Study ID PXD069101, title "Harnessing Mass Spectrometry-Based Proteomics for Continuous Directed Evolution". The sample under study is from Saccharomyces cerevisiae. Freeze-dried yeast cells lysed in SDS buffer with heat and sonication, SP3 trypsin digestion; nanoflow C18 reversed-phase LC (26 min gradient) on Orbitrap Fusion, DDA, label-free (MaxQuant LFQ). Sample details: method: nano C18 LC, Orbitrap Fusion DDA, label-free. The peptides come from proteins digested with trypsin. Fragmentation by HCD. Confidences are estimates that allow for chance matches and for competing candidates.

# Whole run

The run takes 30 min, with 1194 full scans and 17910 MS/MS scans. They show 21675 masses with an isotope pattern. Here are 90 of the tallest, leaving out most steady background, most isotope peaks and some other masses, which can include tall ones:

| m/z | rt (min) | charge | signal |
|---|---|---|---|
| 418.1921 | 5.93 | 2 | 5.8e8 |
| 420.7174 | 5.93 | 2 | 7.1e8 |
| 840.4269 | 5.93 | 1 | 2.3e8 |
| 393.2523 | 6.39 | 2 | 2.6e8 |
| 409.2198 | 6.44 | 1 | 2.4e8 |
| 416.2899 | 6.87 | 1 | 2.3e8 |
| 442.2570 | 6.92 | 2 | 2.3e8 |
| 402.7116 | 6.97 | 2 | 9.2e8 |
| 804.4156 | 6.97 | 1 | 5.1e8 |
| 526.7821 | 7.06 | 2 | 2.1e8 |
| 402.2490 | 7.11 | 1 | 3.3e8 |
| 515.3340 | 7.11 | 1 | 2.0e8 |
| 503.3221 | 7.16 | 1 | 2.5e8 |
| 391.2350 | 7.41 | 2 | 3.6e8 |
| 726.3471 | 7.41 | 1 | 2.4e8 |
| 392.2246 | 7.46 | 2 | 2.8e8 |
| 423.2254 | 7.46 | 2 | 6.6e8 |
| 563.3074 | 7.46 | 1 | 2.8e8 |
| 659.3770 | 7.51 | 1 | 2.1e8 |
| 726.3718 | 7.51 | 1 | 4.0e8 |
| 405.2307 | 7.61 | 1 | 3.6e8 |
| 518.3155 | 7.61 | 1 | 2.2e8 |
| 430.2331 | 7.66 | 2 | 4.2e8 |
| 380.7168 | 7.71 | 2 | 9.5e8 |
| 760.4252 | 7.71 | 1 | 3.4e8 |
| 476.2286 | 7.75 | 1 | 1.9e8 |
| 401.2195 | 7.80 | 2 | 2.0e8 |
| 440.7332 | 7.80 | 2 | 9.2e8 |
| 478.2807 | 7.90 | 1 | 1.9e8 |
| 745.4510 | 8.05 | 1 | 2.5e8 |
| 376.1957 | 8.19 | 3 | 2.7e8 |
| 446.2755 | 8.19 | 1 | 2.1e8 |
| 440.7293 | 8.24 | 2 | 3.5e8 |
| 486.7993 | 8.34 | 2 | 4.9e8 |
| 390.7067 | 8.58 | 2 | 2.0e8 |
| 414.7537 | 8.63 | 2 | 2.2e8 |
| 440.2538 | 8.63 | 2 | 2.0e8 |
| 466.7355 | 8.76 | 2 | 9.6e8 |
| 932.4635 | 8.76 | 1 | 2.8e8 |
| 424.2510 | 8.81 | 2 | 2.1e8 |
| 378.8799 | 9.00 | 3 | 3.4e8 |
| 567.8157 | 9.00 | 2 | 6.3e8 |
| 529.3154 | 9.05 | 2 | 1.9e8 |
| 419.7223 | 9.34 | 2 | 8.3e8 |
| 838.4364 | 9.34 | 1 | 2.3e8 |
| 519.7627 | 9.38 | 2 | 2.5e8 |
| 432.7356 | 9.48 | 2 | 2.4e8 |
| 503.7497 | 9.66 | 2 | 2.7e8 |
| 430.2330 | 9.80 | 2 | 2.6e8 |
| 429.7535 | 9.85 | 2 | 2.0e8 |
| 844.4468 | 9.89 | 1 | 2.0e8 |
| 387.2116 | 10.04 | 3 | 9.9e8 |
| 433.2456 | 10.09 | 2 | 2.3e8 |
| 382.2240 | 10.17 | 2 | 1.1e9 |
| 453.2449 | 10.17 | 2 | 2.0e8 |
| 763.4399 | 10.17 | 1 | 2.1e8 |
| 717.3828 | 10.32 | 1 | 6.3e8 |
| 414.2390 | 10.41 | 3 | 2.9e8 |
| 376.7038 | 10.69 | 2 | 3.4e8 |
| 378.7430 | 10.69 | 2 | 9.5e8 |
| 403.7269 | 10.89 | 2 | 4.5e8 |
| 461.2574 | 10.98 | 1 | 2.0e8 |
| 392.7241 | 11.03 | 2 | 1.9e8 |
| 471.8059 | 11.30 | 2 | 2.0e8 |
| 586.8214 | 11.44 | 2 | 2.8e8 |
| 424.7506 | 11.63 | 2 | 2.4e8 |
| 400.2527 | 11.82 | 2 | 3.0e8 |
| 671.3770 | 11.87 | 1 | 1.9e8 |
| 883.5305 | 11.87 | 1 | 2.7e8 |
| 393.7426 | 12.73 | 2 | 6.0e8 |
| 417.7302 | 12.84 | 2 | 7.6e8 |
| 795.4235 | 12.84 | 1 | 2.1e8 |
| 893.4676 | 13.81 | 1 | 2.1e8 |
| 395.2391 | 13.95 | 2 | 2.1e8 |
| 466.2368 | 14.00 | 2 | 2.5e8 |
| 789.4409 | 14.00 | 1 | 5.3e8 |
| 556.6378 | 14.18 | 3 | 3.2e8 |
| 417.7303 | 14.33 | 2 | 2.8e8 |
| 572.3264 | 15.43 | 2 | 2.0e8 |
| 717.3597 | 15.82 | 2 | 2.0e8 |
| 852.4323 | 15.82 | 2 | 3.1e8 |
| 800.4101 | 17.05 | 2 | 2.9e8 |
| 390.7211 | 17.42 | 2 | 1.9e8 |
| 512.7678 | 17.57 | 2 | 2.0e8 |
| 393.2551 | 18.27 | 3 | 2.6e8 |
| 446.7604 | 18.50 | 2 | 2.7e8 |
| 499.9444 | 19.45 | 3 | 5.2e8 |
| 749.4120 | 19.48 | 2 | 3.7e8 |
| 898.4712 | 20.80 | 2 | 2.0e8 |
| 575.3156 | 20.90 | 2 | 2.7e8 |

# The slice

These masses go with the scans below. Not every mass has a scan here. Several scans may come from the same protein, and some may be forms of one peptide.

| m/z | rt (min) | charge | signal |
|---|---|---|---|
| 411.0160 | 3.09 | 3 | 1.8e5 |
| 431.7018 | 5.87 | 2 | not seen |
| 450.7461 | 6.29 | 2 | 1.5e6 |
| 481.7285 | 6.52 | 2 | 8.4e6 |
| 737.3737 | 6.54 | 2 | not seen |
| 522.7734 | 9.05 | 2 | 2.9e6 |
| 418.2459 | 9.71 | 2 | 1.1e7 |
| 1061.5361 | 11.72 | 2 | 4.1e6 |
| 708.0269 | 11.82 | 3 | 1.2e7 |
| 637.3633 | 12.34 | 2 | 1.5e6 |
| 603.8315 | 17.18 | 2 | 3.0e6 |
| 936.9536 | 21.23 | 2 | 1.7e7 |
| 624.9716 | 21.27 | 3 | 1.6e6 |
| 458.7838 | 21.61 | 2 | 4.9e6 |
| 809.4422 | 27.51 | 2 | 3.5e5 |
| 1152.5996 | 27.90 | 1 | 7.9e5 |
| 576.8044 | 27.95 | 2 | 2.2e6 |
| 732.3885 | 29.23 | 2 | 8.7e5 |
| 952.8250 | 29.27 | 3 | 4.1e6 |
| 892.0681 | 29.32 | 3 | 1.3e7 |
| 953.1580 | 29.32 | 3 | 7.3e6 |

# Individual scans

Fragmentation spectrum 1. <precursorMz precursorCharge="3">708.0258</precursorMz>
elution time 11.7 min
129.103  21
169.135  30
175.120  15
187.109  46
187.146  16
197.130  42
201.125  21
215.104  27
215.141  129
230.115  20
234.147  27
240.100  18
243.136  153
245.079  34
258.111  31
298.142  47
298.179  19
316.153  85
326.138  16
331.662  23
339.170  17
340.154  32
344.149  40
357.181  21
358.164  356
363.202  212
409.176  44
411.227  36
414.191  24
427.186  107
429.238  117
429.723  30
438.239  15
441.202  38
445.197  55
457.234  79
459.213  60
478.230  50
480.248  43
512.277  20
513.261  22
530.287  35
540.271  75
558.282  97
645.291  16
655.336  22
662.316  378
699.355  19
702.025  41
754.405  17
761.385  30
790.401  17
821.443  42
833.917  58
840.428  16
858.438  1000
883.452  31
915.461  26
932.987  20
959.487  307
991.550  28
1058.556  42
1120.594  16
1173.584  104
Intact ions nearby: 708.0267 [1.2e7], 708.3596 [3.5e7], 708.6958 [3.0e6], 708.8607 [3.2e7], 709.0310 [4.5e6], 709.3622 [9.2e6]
Ions assigned:
ion	m/z
y2+ +SK	234.147
y8+	821.443
y8++	411.227
y10+ +GL	991.550
y11+ +E	1120.594
y15++	790.401
y16++ +S	833.917
y17++ +V	883.452
y18++ +V	932.987
b2+ +QE	258.111
b3+ +V	357.181
y1-H2O+	129.103
b2-H2O+	240.100
b3-H2O+	339.170
b3-NH3+	340.154
b4-H2O+	438.239
a2+	230.115
parent-H2O+++	702.025
Putative IDs: {"QEVVSTDDKEGLSATQTVSK": "fairly high, 90%"}
Source protein: Orotate phosphoribosyltransferase 1 (URA5, P13298)

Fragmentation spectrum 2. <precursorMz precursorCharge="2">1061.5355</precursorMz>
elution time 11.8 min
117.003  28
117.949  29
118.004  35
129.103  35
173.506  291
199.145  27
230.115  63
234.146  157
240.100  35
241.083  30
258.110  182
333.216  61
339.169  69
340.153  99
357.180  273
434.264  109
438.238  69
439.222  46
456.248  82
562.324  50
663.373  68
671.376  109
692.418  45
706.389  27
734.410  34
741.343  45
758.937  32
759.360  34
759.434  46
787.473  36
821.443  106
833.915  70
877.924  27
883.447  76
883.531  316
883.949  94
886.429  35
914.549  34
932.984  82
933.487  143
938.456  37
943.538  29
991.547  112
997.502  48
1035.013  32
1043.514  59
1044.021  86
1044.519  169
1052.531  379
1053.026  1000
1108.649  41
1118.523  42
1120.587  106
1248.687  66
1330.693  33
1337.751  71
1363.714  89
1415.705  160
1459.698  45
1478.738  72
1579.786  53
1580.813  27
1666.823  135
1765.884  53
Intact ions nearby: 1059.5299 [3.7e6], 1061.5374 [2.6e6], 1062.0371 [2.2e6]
Same neutral mass as scan 1, in a different charge state and at about the same time. Shared peaks include scan 1's b3+, y2+, y8+, y10+, y11+, y16++, y17++ and y18++.
Ions assigned:
ion	m/z
y2+ +SK	234.146
y3+ +V	333.216
y4+ +T	434.264
y5+ +Q	562.324
y6+ +T	663.373
y7+ +A	734.410
y8+ +S	821.443
y10+ +GL	991.547
y11+ +E	1120.587
y12+ +K	1248.687
y13+ +D	1363.714
y14+ +D	1478.738
y15+ +T	1579.786
y16+ +S	1666.823
y16++	833.915
y17+ +V	1765.884
y17++	883.447
y18++ +V	932.984
y19++ +E	997.502
b2+ +QE	258.110
b3+ +V	357.180
b4+ +V	456.248
b7+ +STD	759.360
b14+	1459.698
y1-H2O+	129.103
b2-H2O+	240.100
b2-NH3+	241.083
b3-H2O+	339.169
b3-NH3+	340.153
b4-H2O+	438.238
b4-NH3+	439.222
b7-H2O+	741.343
b17-H2O++	886.429
a2+	230.115
parent-H2O++	1052.531
parent-NH3++	1053.026
int(VV)	199.145
y17++ M+1	883.949
y18++ M+1	933.487
Putative IDs: {"QEVVSTDDKEGLSATQTVSK": "high, 99%"}
Source protein: Orotate phosphoribosyltransferase 1 (URA5, P13298)

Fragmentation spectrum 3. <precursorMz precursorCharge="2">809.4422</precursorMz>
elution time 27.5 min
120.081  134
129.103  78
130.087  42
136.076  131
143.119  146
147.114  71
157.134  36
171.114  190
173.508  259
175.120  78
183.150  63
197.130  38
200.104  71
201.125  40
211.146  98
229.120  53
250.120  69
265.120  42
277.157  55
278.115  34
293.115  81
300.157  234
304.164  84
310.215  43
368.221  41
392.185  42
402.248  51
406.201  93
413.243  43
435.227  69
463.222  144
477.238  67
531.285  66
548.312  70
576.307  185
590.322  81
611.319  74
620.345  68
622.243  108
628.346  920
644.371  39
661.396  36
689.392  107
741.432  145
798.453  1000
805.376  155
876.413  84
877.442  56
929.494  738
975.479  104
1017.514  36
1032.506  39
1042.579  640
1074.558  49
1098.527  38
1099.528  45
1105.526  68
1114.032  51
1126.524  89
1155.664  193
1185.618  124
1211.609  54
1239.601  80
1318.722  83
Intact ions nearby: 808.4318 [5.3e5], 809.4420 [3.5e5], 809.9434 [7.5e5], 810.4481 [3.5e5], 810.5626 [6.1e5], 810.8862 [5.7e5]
Ions assigned:
ion	m/z
y1+ +R	175.120
y3+ +NL	402.248
y5+ +PE	628.346
y6+ +I	741.432
y7+ +G	798.453
y8+ +M	929.494
y9+ +L	1042.579
y10+ +L	1155.664
y11+ +Y	1318.722
b2+ +AV	171.114
b3+ +E	300.157
b4+ +Y	463.222
b5+ +L	576.307
b6+ +L	689.392
y5-NH3+	611.319
a2+	143.119
a4+	435.227
a5+	548.312
a6+	661.396
int(IP-CO)	183.150
int(VE-CO)	201.125
int(IP)	211.146
int(VE)	229.120
int(EY-CO)	265.120
int(YL)	277.157
int(EY)	293.115
int(VEY)	392.185
int(EYL)	406.201
Y immonium	136.076
Putative IDs: {"AVEYLLMGIPENLR": "high, 99%"}
Source protein: UV excision repair protein RAD23 (RAD23, P32628)

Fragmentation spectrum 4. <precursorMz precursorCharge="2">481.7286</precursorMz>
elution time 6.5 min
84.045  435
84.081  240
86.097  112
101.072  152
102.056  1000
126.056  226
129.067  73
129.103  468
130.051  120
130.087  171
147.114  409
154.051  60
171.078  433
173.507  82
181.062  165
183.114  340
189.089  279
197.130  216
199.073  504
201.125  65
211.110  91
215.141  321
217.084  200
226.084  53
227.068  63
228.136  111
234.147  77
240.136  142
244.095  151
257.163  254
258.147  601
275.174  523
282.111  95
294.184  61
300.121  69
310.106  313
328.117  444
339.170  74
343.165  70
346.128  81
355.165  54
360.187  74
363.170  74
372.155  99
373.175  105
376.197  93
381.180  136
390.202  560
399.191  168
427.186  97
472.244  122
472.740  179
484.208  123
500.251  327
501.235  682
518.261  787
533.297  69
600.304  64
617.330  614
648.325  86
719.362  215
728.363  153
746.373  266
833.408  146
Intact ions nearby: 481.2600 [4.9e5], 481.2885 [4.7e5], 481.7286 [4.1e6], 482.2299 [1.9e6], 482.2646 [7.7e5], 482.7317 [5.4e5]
Ions assigned:
ion	m/z
y1+ +K	147.114
y2+ +Q	275.174
y3+ +D	390.202
y4+ +Q	518.261
y5+ +V	617.330
y6+ +E	746.373
y7+ +S	833.408
b2+ +ES	217.084
b3+ +E	346.128
y1-H2O+	129.103
y1-NH3+	130.087
y2-H2O+	257.163
y2-NH3+	258.147
y3-NH3+	373.175
y4-H2O+	500.251
y4-NH3+	501.235
y5-NH3+	600.304
y6-H2O+	728.363
b2-H2O+	199.073
b3-H2O+	328.117
b4-H2O+	427.186
a1+	102.056
a2+	189.089
int(VQ)	228.136
int(QD)	244.095
int(VQD)	343.165
int(QDQ)	372.155
E-H2O immonium	84.045
K-NH3 immonium	84.081
Q immonium	101.072
Putative IDs: {"ESEVQDQK": "high, 99%"}
Source protein: Acid phosphatase PHO12 (PHO12, P38693) (or a close relative)

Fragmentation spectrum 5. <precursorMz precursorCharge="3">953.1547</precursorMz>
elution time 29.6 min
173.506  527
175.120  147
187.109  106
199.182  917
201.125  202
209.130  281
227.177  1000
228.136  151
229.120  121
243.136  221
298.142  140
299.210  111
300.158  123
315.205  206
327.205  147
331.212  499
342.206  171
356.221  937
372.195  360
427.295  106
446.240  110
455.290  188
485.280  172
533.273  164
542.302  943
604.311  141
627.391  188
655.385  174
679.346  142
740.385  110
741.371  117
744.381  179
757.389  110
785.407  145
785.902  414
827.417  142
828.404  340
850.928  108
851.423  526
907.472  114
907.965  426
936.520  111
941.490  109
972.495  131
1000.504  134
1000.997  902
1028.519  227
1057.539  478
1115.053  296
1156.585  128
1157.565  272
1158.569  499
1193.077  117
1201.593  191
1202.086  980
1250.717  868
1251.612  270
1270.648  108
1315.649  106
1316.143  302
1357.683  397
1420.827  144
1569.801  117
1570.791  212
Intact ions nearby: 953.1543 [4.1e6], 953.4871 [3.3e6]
Ions assigned:
ion	m/z
y1+ +R	175.120
y3+ +GV	331.212
y4+ +N(+0.98)	446.240
y5+ +S	533.273
y6+ +A	604.311
y7+ +H	741.371
y8+ +S	828.404
y9+ +I	941.490
y10+ +S	1028.519
y11+ +E	1157.565
y12+ +I	1270.648
y13+ +S	1357.683
y13++	679.346
y15++ +GV	757.389
y16+ +G	1570.791
y16++	785.902
y17++ +M	851.423
y18++ +L	907.965
y19++ +E	972.495
y20++ +G	1000.997
y21++ +L	1057.539
y22++ +D	1115.053
y23++ +S	1158.569
y24++ +S	1202.086
y25++ +V	1251.612
y26++ +E	1316.143
b2+ +LL	227.177
b3+ +E	356.221
b4+ +V	455.290
b7+ +SSD	744.381
y24-H2O++	1193.077
b16-H2O+	1569.801
a2+	199.182
a4+	427.295
int(VS)	187.109
int(SI)	201.125
int(EV)	229.120
int(LE)	243.136
int(LGE)	300.158
int(LEV)	342.206
Putative IDs: {"LLEVSSDLGELMGGVSIESISHASN(+0.98)GVR": "high, 99%"}
Source protein: Pyridoxal 5'-phosphate synthase subunit SNZ1 (SNZ1, Q03148)

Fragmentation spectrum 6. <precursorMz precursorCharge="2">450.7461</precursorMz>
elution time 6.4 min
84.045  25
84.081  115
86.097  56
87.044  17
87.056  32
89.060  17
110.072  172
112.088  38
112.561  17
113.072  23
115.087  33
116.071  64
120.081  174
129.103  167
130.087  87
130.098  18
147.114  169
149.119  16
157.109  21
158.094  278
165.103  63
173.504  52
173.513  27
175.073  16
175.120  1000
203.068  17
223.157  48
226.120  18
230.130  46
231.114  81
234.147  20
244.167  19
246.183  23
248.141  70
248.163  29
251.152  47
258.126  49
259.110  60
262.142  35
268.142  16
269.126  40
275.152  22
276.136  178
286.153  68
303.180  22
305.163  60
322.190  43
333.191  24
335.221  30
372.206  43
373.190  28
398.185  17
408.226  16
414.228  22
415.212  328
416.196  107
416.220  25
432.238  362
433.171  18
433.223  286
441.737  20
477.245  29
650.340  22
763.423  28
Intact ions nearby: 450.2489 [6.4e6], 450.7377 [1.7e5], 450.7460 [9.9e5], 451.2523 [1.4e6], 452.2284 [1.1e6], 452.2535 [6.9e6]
Ions assigned:
ion	m/z
y1+ +K	147.114
y2+ +T	248.163
y6+	650.340
y7+ +L	763.423
b2+ +HL	251.152
y1-H2O+	129.103
y1-NH3+	130.087
a2+	223.157
parent-H2O++	441.737
E-H2O immonium	84.045
K-NH3 immonium	84.081
L/I immonium	86.097
H immonium	110.072
Putative IDs: {"HLETATTK": "fairly high, 90%"}
Source protein: CCA tRNA nucleotidyltransferase, mitochondrial (CCA1, P21269)

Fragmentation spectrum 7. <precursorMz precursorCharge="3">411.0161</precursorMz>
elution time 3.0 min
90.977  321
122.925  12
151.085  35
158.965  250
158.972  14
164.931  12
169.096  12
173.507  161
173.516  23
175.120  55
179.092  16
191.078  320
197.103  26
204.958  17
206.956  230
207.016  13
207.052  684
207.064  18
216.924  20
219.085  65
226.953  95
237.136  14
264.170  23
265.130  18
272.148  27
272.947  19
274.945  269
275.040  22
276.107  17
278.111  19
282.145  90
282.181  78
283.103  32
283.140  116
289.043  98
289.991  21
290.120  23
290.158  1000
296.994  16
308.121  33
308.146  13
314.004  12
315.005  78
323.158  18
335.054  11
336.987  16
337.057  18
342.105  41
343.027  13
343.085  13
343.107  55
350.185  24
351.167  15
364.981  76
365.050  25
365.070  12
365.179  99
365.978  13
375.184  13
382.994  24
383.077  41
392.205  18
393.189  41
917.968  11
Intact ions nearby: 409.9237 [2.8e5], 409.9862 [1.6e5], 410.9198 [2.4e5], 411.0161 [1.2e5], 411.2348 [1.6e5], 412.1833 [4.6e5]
Ions assigned: none made
Putative IDs: unknown

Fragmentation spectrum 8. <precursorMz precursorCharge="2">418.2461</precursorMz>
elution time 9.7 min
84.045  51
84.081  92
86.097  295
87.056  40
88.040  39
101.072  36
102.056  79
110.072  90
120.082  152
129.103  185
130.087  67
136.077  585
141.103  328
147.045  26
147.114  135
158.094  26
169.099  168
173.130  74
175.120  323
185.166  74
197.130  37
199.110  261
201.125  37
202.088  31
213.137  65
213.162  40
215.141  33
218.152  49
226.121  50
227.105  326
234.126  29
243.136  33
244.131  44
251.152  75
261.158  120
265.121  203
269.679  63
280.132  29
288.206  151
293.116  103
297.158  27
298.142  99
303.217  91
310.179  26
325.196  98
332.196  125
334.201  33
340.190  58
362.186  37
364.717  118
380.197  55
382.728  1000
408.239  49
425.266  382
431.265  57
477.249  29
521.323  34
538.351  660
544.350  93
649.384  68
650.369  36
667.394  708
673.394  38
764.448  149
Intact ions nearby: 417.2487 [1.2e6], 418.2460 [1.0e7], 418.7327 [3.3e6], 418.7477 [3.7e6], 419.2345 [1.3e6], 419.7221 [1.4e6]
Ions assigned:
ion	m/z
y1+ +R	175.120
y2+ +L	288.206
y3+ +H	425.266
y4+ +L	538.351
y4++	269.679
y5+ +E	667.394
y5++	334.201
y6+ +P	764.448
y6++	382.728
b2+ +AP	169.099
b3+ +E	298.142
y1-NH3+	158.094
y3-NH3+	408.239
y4-NH3+	521.323
y5-H2O+	649.384
y5-NH3+	650.369
y5-H2O++	325.196
b3-H2O+	280.132
a2+	141.103
int(PE-CO)	199.110
int(EL-CO)	215.141
int(PE)	227.105
int(EL)	243.136
int(LH)	251.152
int(PEL)	340.190
int(ELH-H2O)	362.186
int(ELH)	380.197
int(PELH)	477.249
E-H2O immonium	84.045
L/I immonium	86.097
E immonium	102.056
H immonium	110.072
Putative IDs: {"APELHLR": "high, 99%"}
Source protein: Adenylyl-sulfate kinase (MET14, Q02196)
Further peaks fit a co-eluting peptide: YELVANK, 2+, precursor 418.73. Ions: y1+ 147.114, y2+ 261.158, b2+ 293.116, y3+ 332.196, y4+ 431.265, y5+ 544.350, y6+ 673.394

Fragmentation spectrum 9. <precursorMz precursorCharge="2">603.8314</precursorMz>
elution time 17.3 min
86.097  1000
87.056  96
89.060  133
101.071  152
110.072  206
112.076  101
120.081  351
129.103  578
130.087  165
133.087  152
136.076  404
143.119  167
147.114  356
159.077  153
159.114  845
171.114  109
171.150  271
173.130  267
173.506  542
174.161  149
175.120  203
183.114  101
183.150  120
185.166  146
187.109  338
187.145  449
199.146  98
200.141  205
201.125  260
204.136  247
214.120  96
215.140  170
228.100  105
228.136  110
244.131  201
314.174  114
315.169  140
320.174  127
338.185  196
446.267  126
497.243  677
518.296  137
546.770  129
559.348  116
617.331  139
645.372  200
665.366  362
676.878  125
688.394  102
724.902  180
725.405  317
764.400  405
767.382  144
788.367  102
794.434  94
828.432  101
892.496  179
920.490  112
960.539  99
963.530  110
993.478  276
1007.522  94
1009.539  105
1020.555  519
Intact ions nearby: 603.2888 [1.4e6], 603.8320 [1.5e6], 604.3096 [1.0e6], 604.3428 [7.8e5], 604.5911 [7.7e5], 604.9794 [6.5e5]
Ions assigned:
ion	m/z
y1+ +K	147.114
y5+	518.296
y6+ +F	665.366
y8+ +NL	892.496
y9+ +A	963.530
y10+ +G	1020.555
b2+ +SV	187.109
b3+ +G	244.131
b4+ +A	315.169
y1-H2O+	129.103
y1-NH3+	130.087
a2+	159.114
int(VGA)	228.136
L/I immonium	86.097
N immonium	87.056
F immonium	120.081
Putative IDs: {"SVGANLFNASVK": "high, 99%"}
Source protein: Acid phosphatase PHO12 (PHO12, P38693) (or a close relative)

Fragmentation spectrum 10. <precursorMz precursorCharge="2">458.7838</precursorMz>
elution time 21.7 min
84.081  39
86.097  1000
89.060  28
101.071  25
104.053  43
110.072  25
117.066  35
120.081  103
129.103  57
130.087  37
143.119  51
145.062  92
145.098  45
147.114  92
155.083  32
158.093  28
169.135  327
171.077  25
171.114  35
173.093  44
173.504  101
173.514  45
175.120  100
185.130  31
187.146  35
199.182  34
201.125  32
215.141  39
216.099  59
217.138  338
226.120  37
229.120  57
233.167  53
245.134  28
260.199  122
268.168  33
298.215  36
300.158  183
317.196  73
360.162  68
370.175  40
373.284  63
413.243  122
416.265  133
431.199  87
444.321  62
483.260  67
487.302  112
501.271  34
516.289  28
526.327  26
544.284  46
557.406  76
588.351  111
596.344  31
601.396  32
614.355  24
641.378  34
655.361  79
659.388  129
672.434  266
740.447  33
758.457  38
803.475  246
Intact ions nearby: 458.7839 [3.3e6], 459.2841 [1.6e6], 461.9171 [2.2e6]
Ions assigned:
ion	m/z
y1+ +K	147.114
y2+ +L	260.199
y3+ +L	373.284
y4+ +A	444.321
y5+ +L	557.406
y6+ +D	672.434
y7+ +M	803.475
b2+ +IM	245.134
b3+ +D	360.162
b5+ +LA	544.284
y1-H2O+	129.103
y1-NH3+	130.087
a2+	217.138
a5+	516.289
int(LA)	185.130
int(DL-CO)	201.125
int(DL)	229.120
int(LAL)	298.215
int(DLA)	300.158
int(DLAL)	413.243
int(MDLA)	431.199
K-NH3 immonium	84.081
L/I immonium	86.097
M immonium	104.053
Putative IDs: {"IMDLALLK": "high, 99%"}
Source protein: Probable alpha-1,6-mannosyltransferase MNN11 (MNN11, P46985)

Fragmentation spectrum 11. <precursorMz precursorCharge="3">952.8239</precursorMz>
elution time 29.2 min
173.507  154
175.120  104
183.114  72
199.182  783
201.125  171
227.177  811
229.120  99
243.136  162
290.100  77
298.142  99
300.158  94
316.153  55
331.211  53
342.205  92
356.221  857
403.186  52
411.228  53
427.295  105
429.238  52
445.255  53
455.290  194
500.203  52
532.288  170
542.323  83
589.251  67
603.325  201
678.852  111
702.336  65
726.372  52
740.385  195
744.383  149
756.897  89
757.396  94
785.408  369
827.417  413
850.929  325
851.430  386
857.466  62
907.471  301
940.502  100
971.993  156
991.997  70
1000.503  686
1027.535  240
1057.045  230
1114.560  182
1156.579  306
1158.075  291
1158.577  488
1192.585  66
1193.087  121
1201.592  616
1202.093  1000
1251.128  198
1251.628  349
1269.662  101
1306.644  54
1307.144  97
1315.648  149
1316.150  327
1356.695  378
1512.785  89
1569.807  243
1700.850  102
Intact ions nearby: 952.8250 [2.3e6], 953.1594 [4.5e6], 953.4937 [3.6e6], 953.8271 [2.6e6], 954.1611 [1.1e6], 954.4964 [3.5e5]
Compared with scan 5, this peptide measures about 0.99 Da lighter. Shared peaks include scan 5's b2+, b3+, b4+, b7+, y1+ and y3+. Shifted by that mass: scan 5's y4+ to 445.255, y5+ to 532.288, y6+ to 603.325, y7+ to 740.385, y8+ to 827.417.
Ions assigned:
ion	m/z
y1+ +R	175.120
y3+ +GV	331.211
y4+ +N	445.255
y5+ +S	532.288
y6+ +A	603.325
y7+ +H	740.385
y8+ +S	827.417
y9+ +I	940.502
y10+ +S	1027.535
y11+ +E	1156.579
y12+ +I	1269.662
y13+ +S	1356.695
y13++	678.852
y15+ +GV	1512.785
y15++	756.897
y16+ +G	1569.807
y16++	785.408
y17+ +M	1700.850
y17++	850.929
y18++ +L	907.471
y19++ +E	971.993
y20++ +G	1000.503
y21++ +L	1057.045
y22++ +D	1114.560
y23++ +S	1158.075
y24++ +S	1201.592
y25++ +V	1251.128
y26++ +E	1315.648
b2+ +LL	227.177
b3+ +E	356.221
b4+ +V	455.290
b5+ +S	542.323
b7+ +SD	744.383
b8+ +L	857.466
y20-NH3++	991.997
y24-H2O++	1192.585
y24-NH3++	1193.087
y26-H2O++	1306.644
y26-NH3++	1307.144
b7-H2O+	726.372
a2+	199.182
a4+	427.295
int(SI-H2O)	183.114
int(SI)	201.125
int(EV)	229.120
int(LE)	243.136
int(SSD)	290.100
int(EVS-H2O)	298.142
int(LGE)	300.158
int(EVS)	316.153
int(LEV)	342.205
int(EVSS)	403.186
int(LEVS)	429.238
y15++ M+1	757.396
y17++ M+1	851.430
y23++ M+1	1158.577
y24++ M+1	1202.093
y25++ M+1	1251.628
y26++ M+1	1316.150
Putative IDs: {"LLEVSSDLGELMGGVSIESISHASNGVR": "high, 99%"}
Source protein: Pyridoxal 5'-phosphate synthase subunit SNZ1 (SNZ1, Q03148)

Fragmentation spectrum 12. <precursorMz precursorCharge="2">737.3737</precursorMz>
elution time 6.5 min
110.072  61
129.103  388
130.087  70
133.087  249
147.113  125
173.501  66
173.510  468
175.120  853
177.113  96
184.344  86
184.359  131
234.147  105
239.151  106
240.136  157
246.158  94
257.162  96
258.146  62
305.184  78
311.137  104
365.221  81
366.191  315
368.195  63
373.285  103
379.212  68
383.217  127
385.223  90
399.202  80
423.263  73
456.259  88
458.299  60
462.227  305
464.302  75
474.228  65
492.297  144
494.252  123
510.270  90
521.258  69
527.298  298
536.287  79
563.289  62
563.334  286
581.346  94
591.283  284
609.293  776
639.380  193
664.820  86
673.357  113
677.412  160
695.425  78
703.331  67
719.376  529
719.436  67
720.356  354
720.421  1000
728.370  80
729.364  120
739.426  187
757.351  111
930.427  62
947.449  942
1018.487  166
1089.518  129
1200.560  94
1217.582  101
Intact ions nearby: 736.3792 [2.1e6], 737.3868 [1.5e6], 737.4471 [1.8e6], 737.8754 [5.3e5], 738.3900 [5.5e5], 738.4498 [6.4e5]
Ions assigned:
ion	m/z
y1+ +K	147.113
y2+ +S	234.147
y3+ +A	305.184
y5+ +SE	521.258
y10+	947.449
y10++	474.228
y11+ +A	1018.487
y12+ +A	1089.518
y13+ +Q	1217.582
y13++	609.293
b2+ +KQ	257.162
b3+ +Q	385.223
b4+ +A	456.259
b5+ +A	527.298
y1-H2O+	129.103
y1-NH3+	130.087
y10-NH3+	930.427
y13-NH3+	1200.560
b2-H2O+	239.151
b2-NH3+	240.136
b3-NH3+	368.195
b5-NH3+	510.270
parent-H2O++	728.370
int(QQAA)	399.202
Putative IDs: {"KQQAAPGGNTSEASK": "high, 99%"}
Source protein: Ras-like protein 2 (RAS2, P01120)

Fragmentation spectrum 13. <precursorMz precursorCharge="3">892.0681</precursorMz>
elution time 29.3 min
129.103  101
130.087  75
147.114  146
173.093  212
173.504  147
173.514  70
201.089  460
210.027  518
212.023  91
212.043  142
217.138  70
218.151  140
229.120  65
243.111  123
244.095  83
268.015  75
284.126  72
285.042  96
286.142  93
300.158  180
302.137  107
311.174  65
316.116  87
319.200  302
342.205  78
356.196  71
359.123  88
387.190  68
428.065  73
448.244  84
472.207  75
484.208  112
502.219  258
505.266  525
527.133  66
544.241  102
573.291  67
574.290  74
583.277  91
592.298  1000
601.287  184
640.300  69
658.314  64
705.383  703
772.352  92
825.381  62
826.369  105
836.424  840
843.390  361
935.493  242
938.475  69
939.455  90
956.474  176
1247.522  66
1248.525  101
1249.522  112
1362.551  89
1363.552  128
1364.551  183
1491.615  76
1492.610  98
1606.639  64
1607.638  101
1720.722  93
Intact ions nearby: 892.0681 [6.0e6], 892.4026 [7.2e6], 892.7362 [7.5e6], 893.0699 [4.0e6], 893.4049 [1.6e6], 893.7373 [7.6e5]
Ions assigned: none made
Putative IDs: unknown

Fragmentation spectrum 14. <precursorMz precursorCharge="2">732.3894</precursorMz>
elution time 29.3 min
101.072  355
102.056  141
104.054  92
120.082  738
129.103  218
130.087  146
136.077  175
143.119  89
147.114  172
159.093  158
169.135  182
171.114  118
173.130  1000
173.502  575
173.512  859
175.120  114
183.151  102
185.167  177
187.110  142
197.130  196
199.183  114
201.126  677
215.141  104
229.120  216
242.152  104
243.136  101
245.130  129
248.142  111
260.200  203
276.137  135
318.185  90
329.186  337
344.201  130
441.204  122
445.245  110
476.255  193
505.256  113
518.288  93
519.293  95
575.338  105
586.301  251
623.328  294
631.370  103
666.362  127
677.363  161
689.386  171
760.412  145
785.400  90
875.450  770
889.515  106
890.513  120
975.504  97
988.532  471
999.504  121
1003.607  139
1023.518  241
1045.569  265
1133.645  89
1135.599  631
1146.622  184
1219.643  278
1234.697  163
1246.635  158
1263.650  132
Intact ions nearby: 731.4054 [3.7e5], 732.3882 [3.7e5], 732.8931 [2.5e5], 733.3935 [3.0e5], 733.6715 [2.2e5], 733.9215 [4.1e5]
Ions assigned:
ion	m/z
y1+ +K	147.114
y2+ +L	260.200
y4+ +EE	518.288
y5+ +L	631.370
y6+ +E	760.412
y7+ +D	875.450
y8+ +L	988.532
y9+ +F	1135.599
y10+ +Q	1263.650
b2+ +SL	201.126
b3+ +Q	329.186
b4+ +F	476.255
y1-H2O+	129.103
y1-NH3+	130.087
y10-NH3+	1246.635
y10-H2O++	623.328
a2+	173.130
int(EL-CO)	215.141
int(LD)	229.120
int(LQ)	242.152
int(EL)	243.136
int(QF-CO)	248.142
int(QF)	276.137
Q immonium	101.072
E immonium	102.056
F immonium	120.082
Putative IDs: {"SLQFLDELEELK": "high, 99%"}
Source protein: Leucine carboxyl methyltransferase 1 (PPM1, Q04081)

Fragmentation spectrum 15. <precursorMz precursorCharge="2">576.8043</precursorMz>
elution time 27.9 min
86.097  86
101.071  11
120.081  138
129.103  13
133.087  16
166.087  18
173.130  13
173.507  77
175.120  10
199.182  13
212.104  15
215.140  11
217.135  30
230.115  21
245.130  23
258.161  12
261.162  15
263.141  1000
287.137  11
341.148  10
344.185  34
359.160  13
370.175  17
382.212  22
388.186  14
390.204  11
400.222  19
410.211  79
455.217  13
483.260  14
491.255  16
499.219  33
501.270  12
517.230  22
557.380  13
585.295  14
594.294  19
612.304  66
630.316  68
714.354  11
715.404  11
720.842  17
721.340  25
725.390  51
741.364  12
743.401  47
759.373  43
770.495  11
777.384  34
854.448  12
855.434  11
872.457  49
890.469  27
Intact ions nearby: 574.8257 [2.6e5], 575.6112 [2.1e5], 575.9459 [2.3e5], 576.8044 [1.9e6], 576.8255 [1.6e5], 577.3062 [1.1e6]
Ions assigned:
ion	m/z
y1+ +F	166.087
y2+ +P	263.141
y3+ +F	410.211
b4+	400.222
b5+ +T	501.270
b6+ +E	630.316
b7+ +I	743.401
b8+ +F	890.469
y2-H2O+	245.130
b4-H2O+	382.212
b5-H2O+	483.260
b6-H2O+	612.304
b7-H2O+	725.390
b8-H2O+	872.457
a7+	715.404
int(TQ-H2O)	212.104
int(TQ)	230.115
int(IF)	261.162
int(GTQ)	287.137
int(QTE-H2O)	341.148
int(TEI)	344.185
int(QTE)	359.160
int(GTQT)	388.186
int(EIF)	390.204
int(TEIF)	491.255
L/I immonium	86.097
Q immonium	101.071
F immonium	120.081
Putative IDs: {"IGTQTEIFPF": "high, 99%"}
Source protein: Acid phosphatase PHO12 (PHO12, P38693) (or a close relative)

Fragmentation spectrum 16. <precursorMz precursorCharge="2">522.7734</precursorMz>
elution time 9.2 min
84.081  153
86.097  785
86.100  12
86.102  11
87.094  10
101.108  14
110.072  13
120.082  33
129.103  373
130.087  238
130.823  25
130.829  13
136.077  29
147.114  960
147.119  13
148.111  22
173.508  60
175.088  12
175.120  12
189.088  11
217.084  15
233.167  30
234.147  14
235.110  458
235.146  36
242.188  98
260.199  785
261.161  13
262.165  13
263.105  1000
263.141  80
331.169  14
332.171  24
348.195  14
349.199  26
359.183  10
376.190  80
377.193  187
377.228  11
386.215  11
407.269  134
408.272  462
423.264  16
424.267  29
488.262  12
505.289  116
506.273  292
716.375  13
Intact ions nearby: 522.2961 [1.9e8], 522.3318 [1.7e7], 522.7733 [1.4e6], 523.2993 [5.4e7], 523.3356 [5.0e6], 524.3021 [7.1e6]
Ions assigned:
ion	m/z
y1+ +K	147.114
y7++	386.215
y1-H2O+	129.103
y1-NH3+	130.087
K-NH3 immonium	84.081
K immonium	101.108
H immonium	110.072
F immonium	120.082
Putative IDs: {"AAMHAFPTAK": "low, 50%"}
Source protein: Probable alpha-1,6-mannosyltransferase MNN11 (MNN11, P46985), if the peptide is right

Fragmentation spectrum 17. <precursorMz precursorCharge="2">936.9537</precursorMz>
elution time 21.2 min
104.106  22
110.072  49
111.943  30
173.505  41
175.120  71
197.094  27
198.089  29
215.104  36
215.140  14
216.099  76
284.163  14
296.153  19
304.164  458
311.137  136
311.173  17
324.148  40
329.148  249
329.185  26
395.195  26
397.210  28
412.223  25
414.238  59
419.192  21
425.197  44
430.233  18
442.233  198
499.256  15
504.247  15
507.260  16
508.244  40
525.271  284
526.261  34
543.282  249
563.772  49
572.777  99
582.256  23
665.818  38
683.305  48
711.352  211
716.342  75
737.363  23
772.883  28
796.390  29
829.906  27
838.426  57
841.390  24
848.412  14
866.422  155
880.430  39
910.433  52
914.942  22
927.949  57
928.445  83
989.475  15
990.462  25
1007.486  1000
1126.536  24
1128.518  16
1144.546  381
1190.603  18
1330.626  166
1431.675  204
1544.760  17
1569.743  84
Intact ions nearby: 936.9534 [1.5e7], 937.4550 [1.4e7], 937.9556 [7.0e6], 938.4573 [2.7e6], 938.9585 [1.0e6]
Ions assigned:
ion	m/z
y1+ +R	175.120
y2+ +E	304.164
y3+ +D	419.192
y4+ +Y	582.256
y5+ +T	683.305
y6+ +L	796.390
y7+ +N	910.433
y8+ +P	1007.486
y8++	504.247
y9+ +H	1144.546
y9++	572.777
y10+ +W	1330.626
y10++	665.818
y11+ +T	1431.675
y11++	716.342
y12+ +I	1544.760
y12++	772.883
y13++ +N	829.906
y14++ +T	880.430
b2+ +(+42.01)-AT	215.104
b3+ +N	329.148
b4+ +I	442.233
b5+ +T	543.282
b7+ +WH	866.422
b10+ +PNL	1190.603
b13+ +TYD	1569.743
y8-H2O+	989.475
y8-NH3+	990.462
y9-H2O+	1126.536
y9-H2O++	563.772
b2-H2O+	197.094
b3-H2O+	311.137
b5-H2O+	525.271
b6-H2O+	711.352
b7-H2O+	848.412
b7-NH3++	425.197
b14-NH3++	841.390
a4+	414.238
a7+	838.426
parent-H2O++	927.949
parent-NH3++	928.445
int(TN-H2O)	198.089
int(IT)	215.140
int(TN)	216.099
int(WH-CO)	296.153
int(TNI-H2O)	311.173
int(WH)	324.148
int(TNI)	329.185
int(TNIT)	430.233
H immonium	110.072
Putative IDs: {"(+42.01)-ATNITWHPNLTYDER": "high, 99%"}
Source protein: Adenylyl-sulfate kinase (MET14, Q02196)

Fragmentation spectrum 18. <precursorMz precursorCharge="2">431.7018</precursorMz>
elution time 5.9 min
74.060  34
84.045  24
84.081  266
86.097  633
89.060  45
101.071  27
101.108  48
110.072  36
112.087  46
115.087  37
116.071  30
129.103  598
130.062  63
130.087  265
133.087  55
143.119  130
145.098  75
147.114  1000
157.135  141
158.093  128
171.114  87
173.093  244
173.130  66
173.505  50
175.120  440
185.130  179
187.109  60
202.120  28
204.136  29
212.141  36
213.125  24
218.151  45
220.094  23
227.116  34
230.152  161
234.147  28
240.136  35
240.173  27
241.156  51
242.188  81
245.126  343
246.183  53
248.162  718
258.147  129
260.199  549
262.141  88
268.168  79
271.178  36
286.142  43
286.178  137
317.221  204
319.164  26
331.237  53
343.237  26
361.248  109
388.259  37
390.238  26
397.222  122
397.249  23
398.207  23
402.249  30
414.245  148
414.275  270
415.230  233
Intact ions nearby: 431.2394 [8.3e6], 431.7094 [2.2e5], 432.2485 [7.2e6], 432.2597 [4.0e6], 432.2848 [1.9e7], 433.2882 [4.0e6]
Ions assigned: none made
Putative IDs: no peptide assigned

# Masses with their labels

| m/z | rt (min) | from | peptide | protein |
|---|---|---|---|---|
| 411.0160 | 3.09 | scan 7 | unassigned | - |
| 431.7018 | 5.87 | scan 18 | unassigned | - |
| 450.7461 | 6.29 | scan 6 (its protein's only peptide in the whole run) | HLETATTK | CCA1 (rests on one peptide) |
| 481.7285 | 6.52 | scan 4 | ESEVQDQK | PHO12 (or a close relative) |
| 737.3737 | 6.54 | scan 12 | KQQAAPGGNTSEASK | RAS2 |
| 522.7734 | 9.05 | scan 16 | AAMHAFPTAK (uncertain) | MNN11, if the peptide is right |
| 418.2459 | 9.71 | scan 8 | APELHLR | MET14 |
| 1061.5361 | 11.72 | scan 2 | QEVVSTDDKEGLSATQTVSK | URA5 |
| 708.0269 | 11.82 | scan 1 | QEVVSTDDKEGLSATQTVSK | URA5 |
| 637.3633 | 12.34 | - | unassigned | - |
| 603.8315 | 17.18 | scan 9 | SVGANLFNASVK | PHO12 (or a close relative) |
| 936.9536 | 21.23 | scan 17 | (+42.01)-ATNITWHPNLTYDER | MET14 |
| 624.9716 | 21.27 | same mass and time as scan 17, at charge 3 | (+42.01)-ATNITWHPNLTYDER | MET14 |
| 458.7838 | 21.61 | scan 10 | IMDLALLK | MNN11 |
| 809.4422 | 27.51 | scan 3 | AVEYLLMGIPENLR | RAD23 |
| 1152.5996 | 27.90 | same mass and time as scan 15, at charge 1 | IGTQTEIFPF | PHO12 (or a close relative) |
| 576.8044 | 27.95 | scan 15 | IGTQTEIFPF | PHO12 (or a close relative) |
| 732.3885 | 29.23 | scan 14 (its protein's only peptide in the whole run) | SLQFLDELEELK | PPM1 (rests on one peptide) |
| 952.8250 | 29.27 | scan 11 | LLEVSSDLGELMGGVSIESISHASNGVR | SNZ1 |
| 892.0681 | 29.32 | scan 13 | unassigned | - |
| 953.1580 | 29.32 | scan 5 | LLEVSSDLGELMGGVSIESISHASN(+0.98)GVR | SNZ1 |

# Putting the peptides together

- Scans 4, 9 and 15: 3 peptides of Acid phosphatase PHO12 (PHO12, P38693). These scans cover residues 31-40, 308-319 and 323-330 of its 467 residues. Each could also come from a close relative.
- Scans 8 and 17: 2 peptides of Adenylyl-sulfate kinase (MET14, Q02196). These scans cover residues 2-16 and 169-175 of its 202 residues.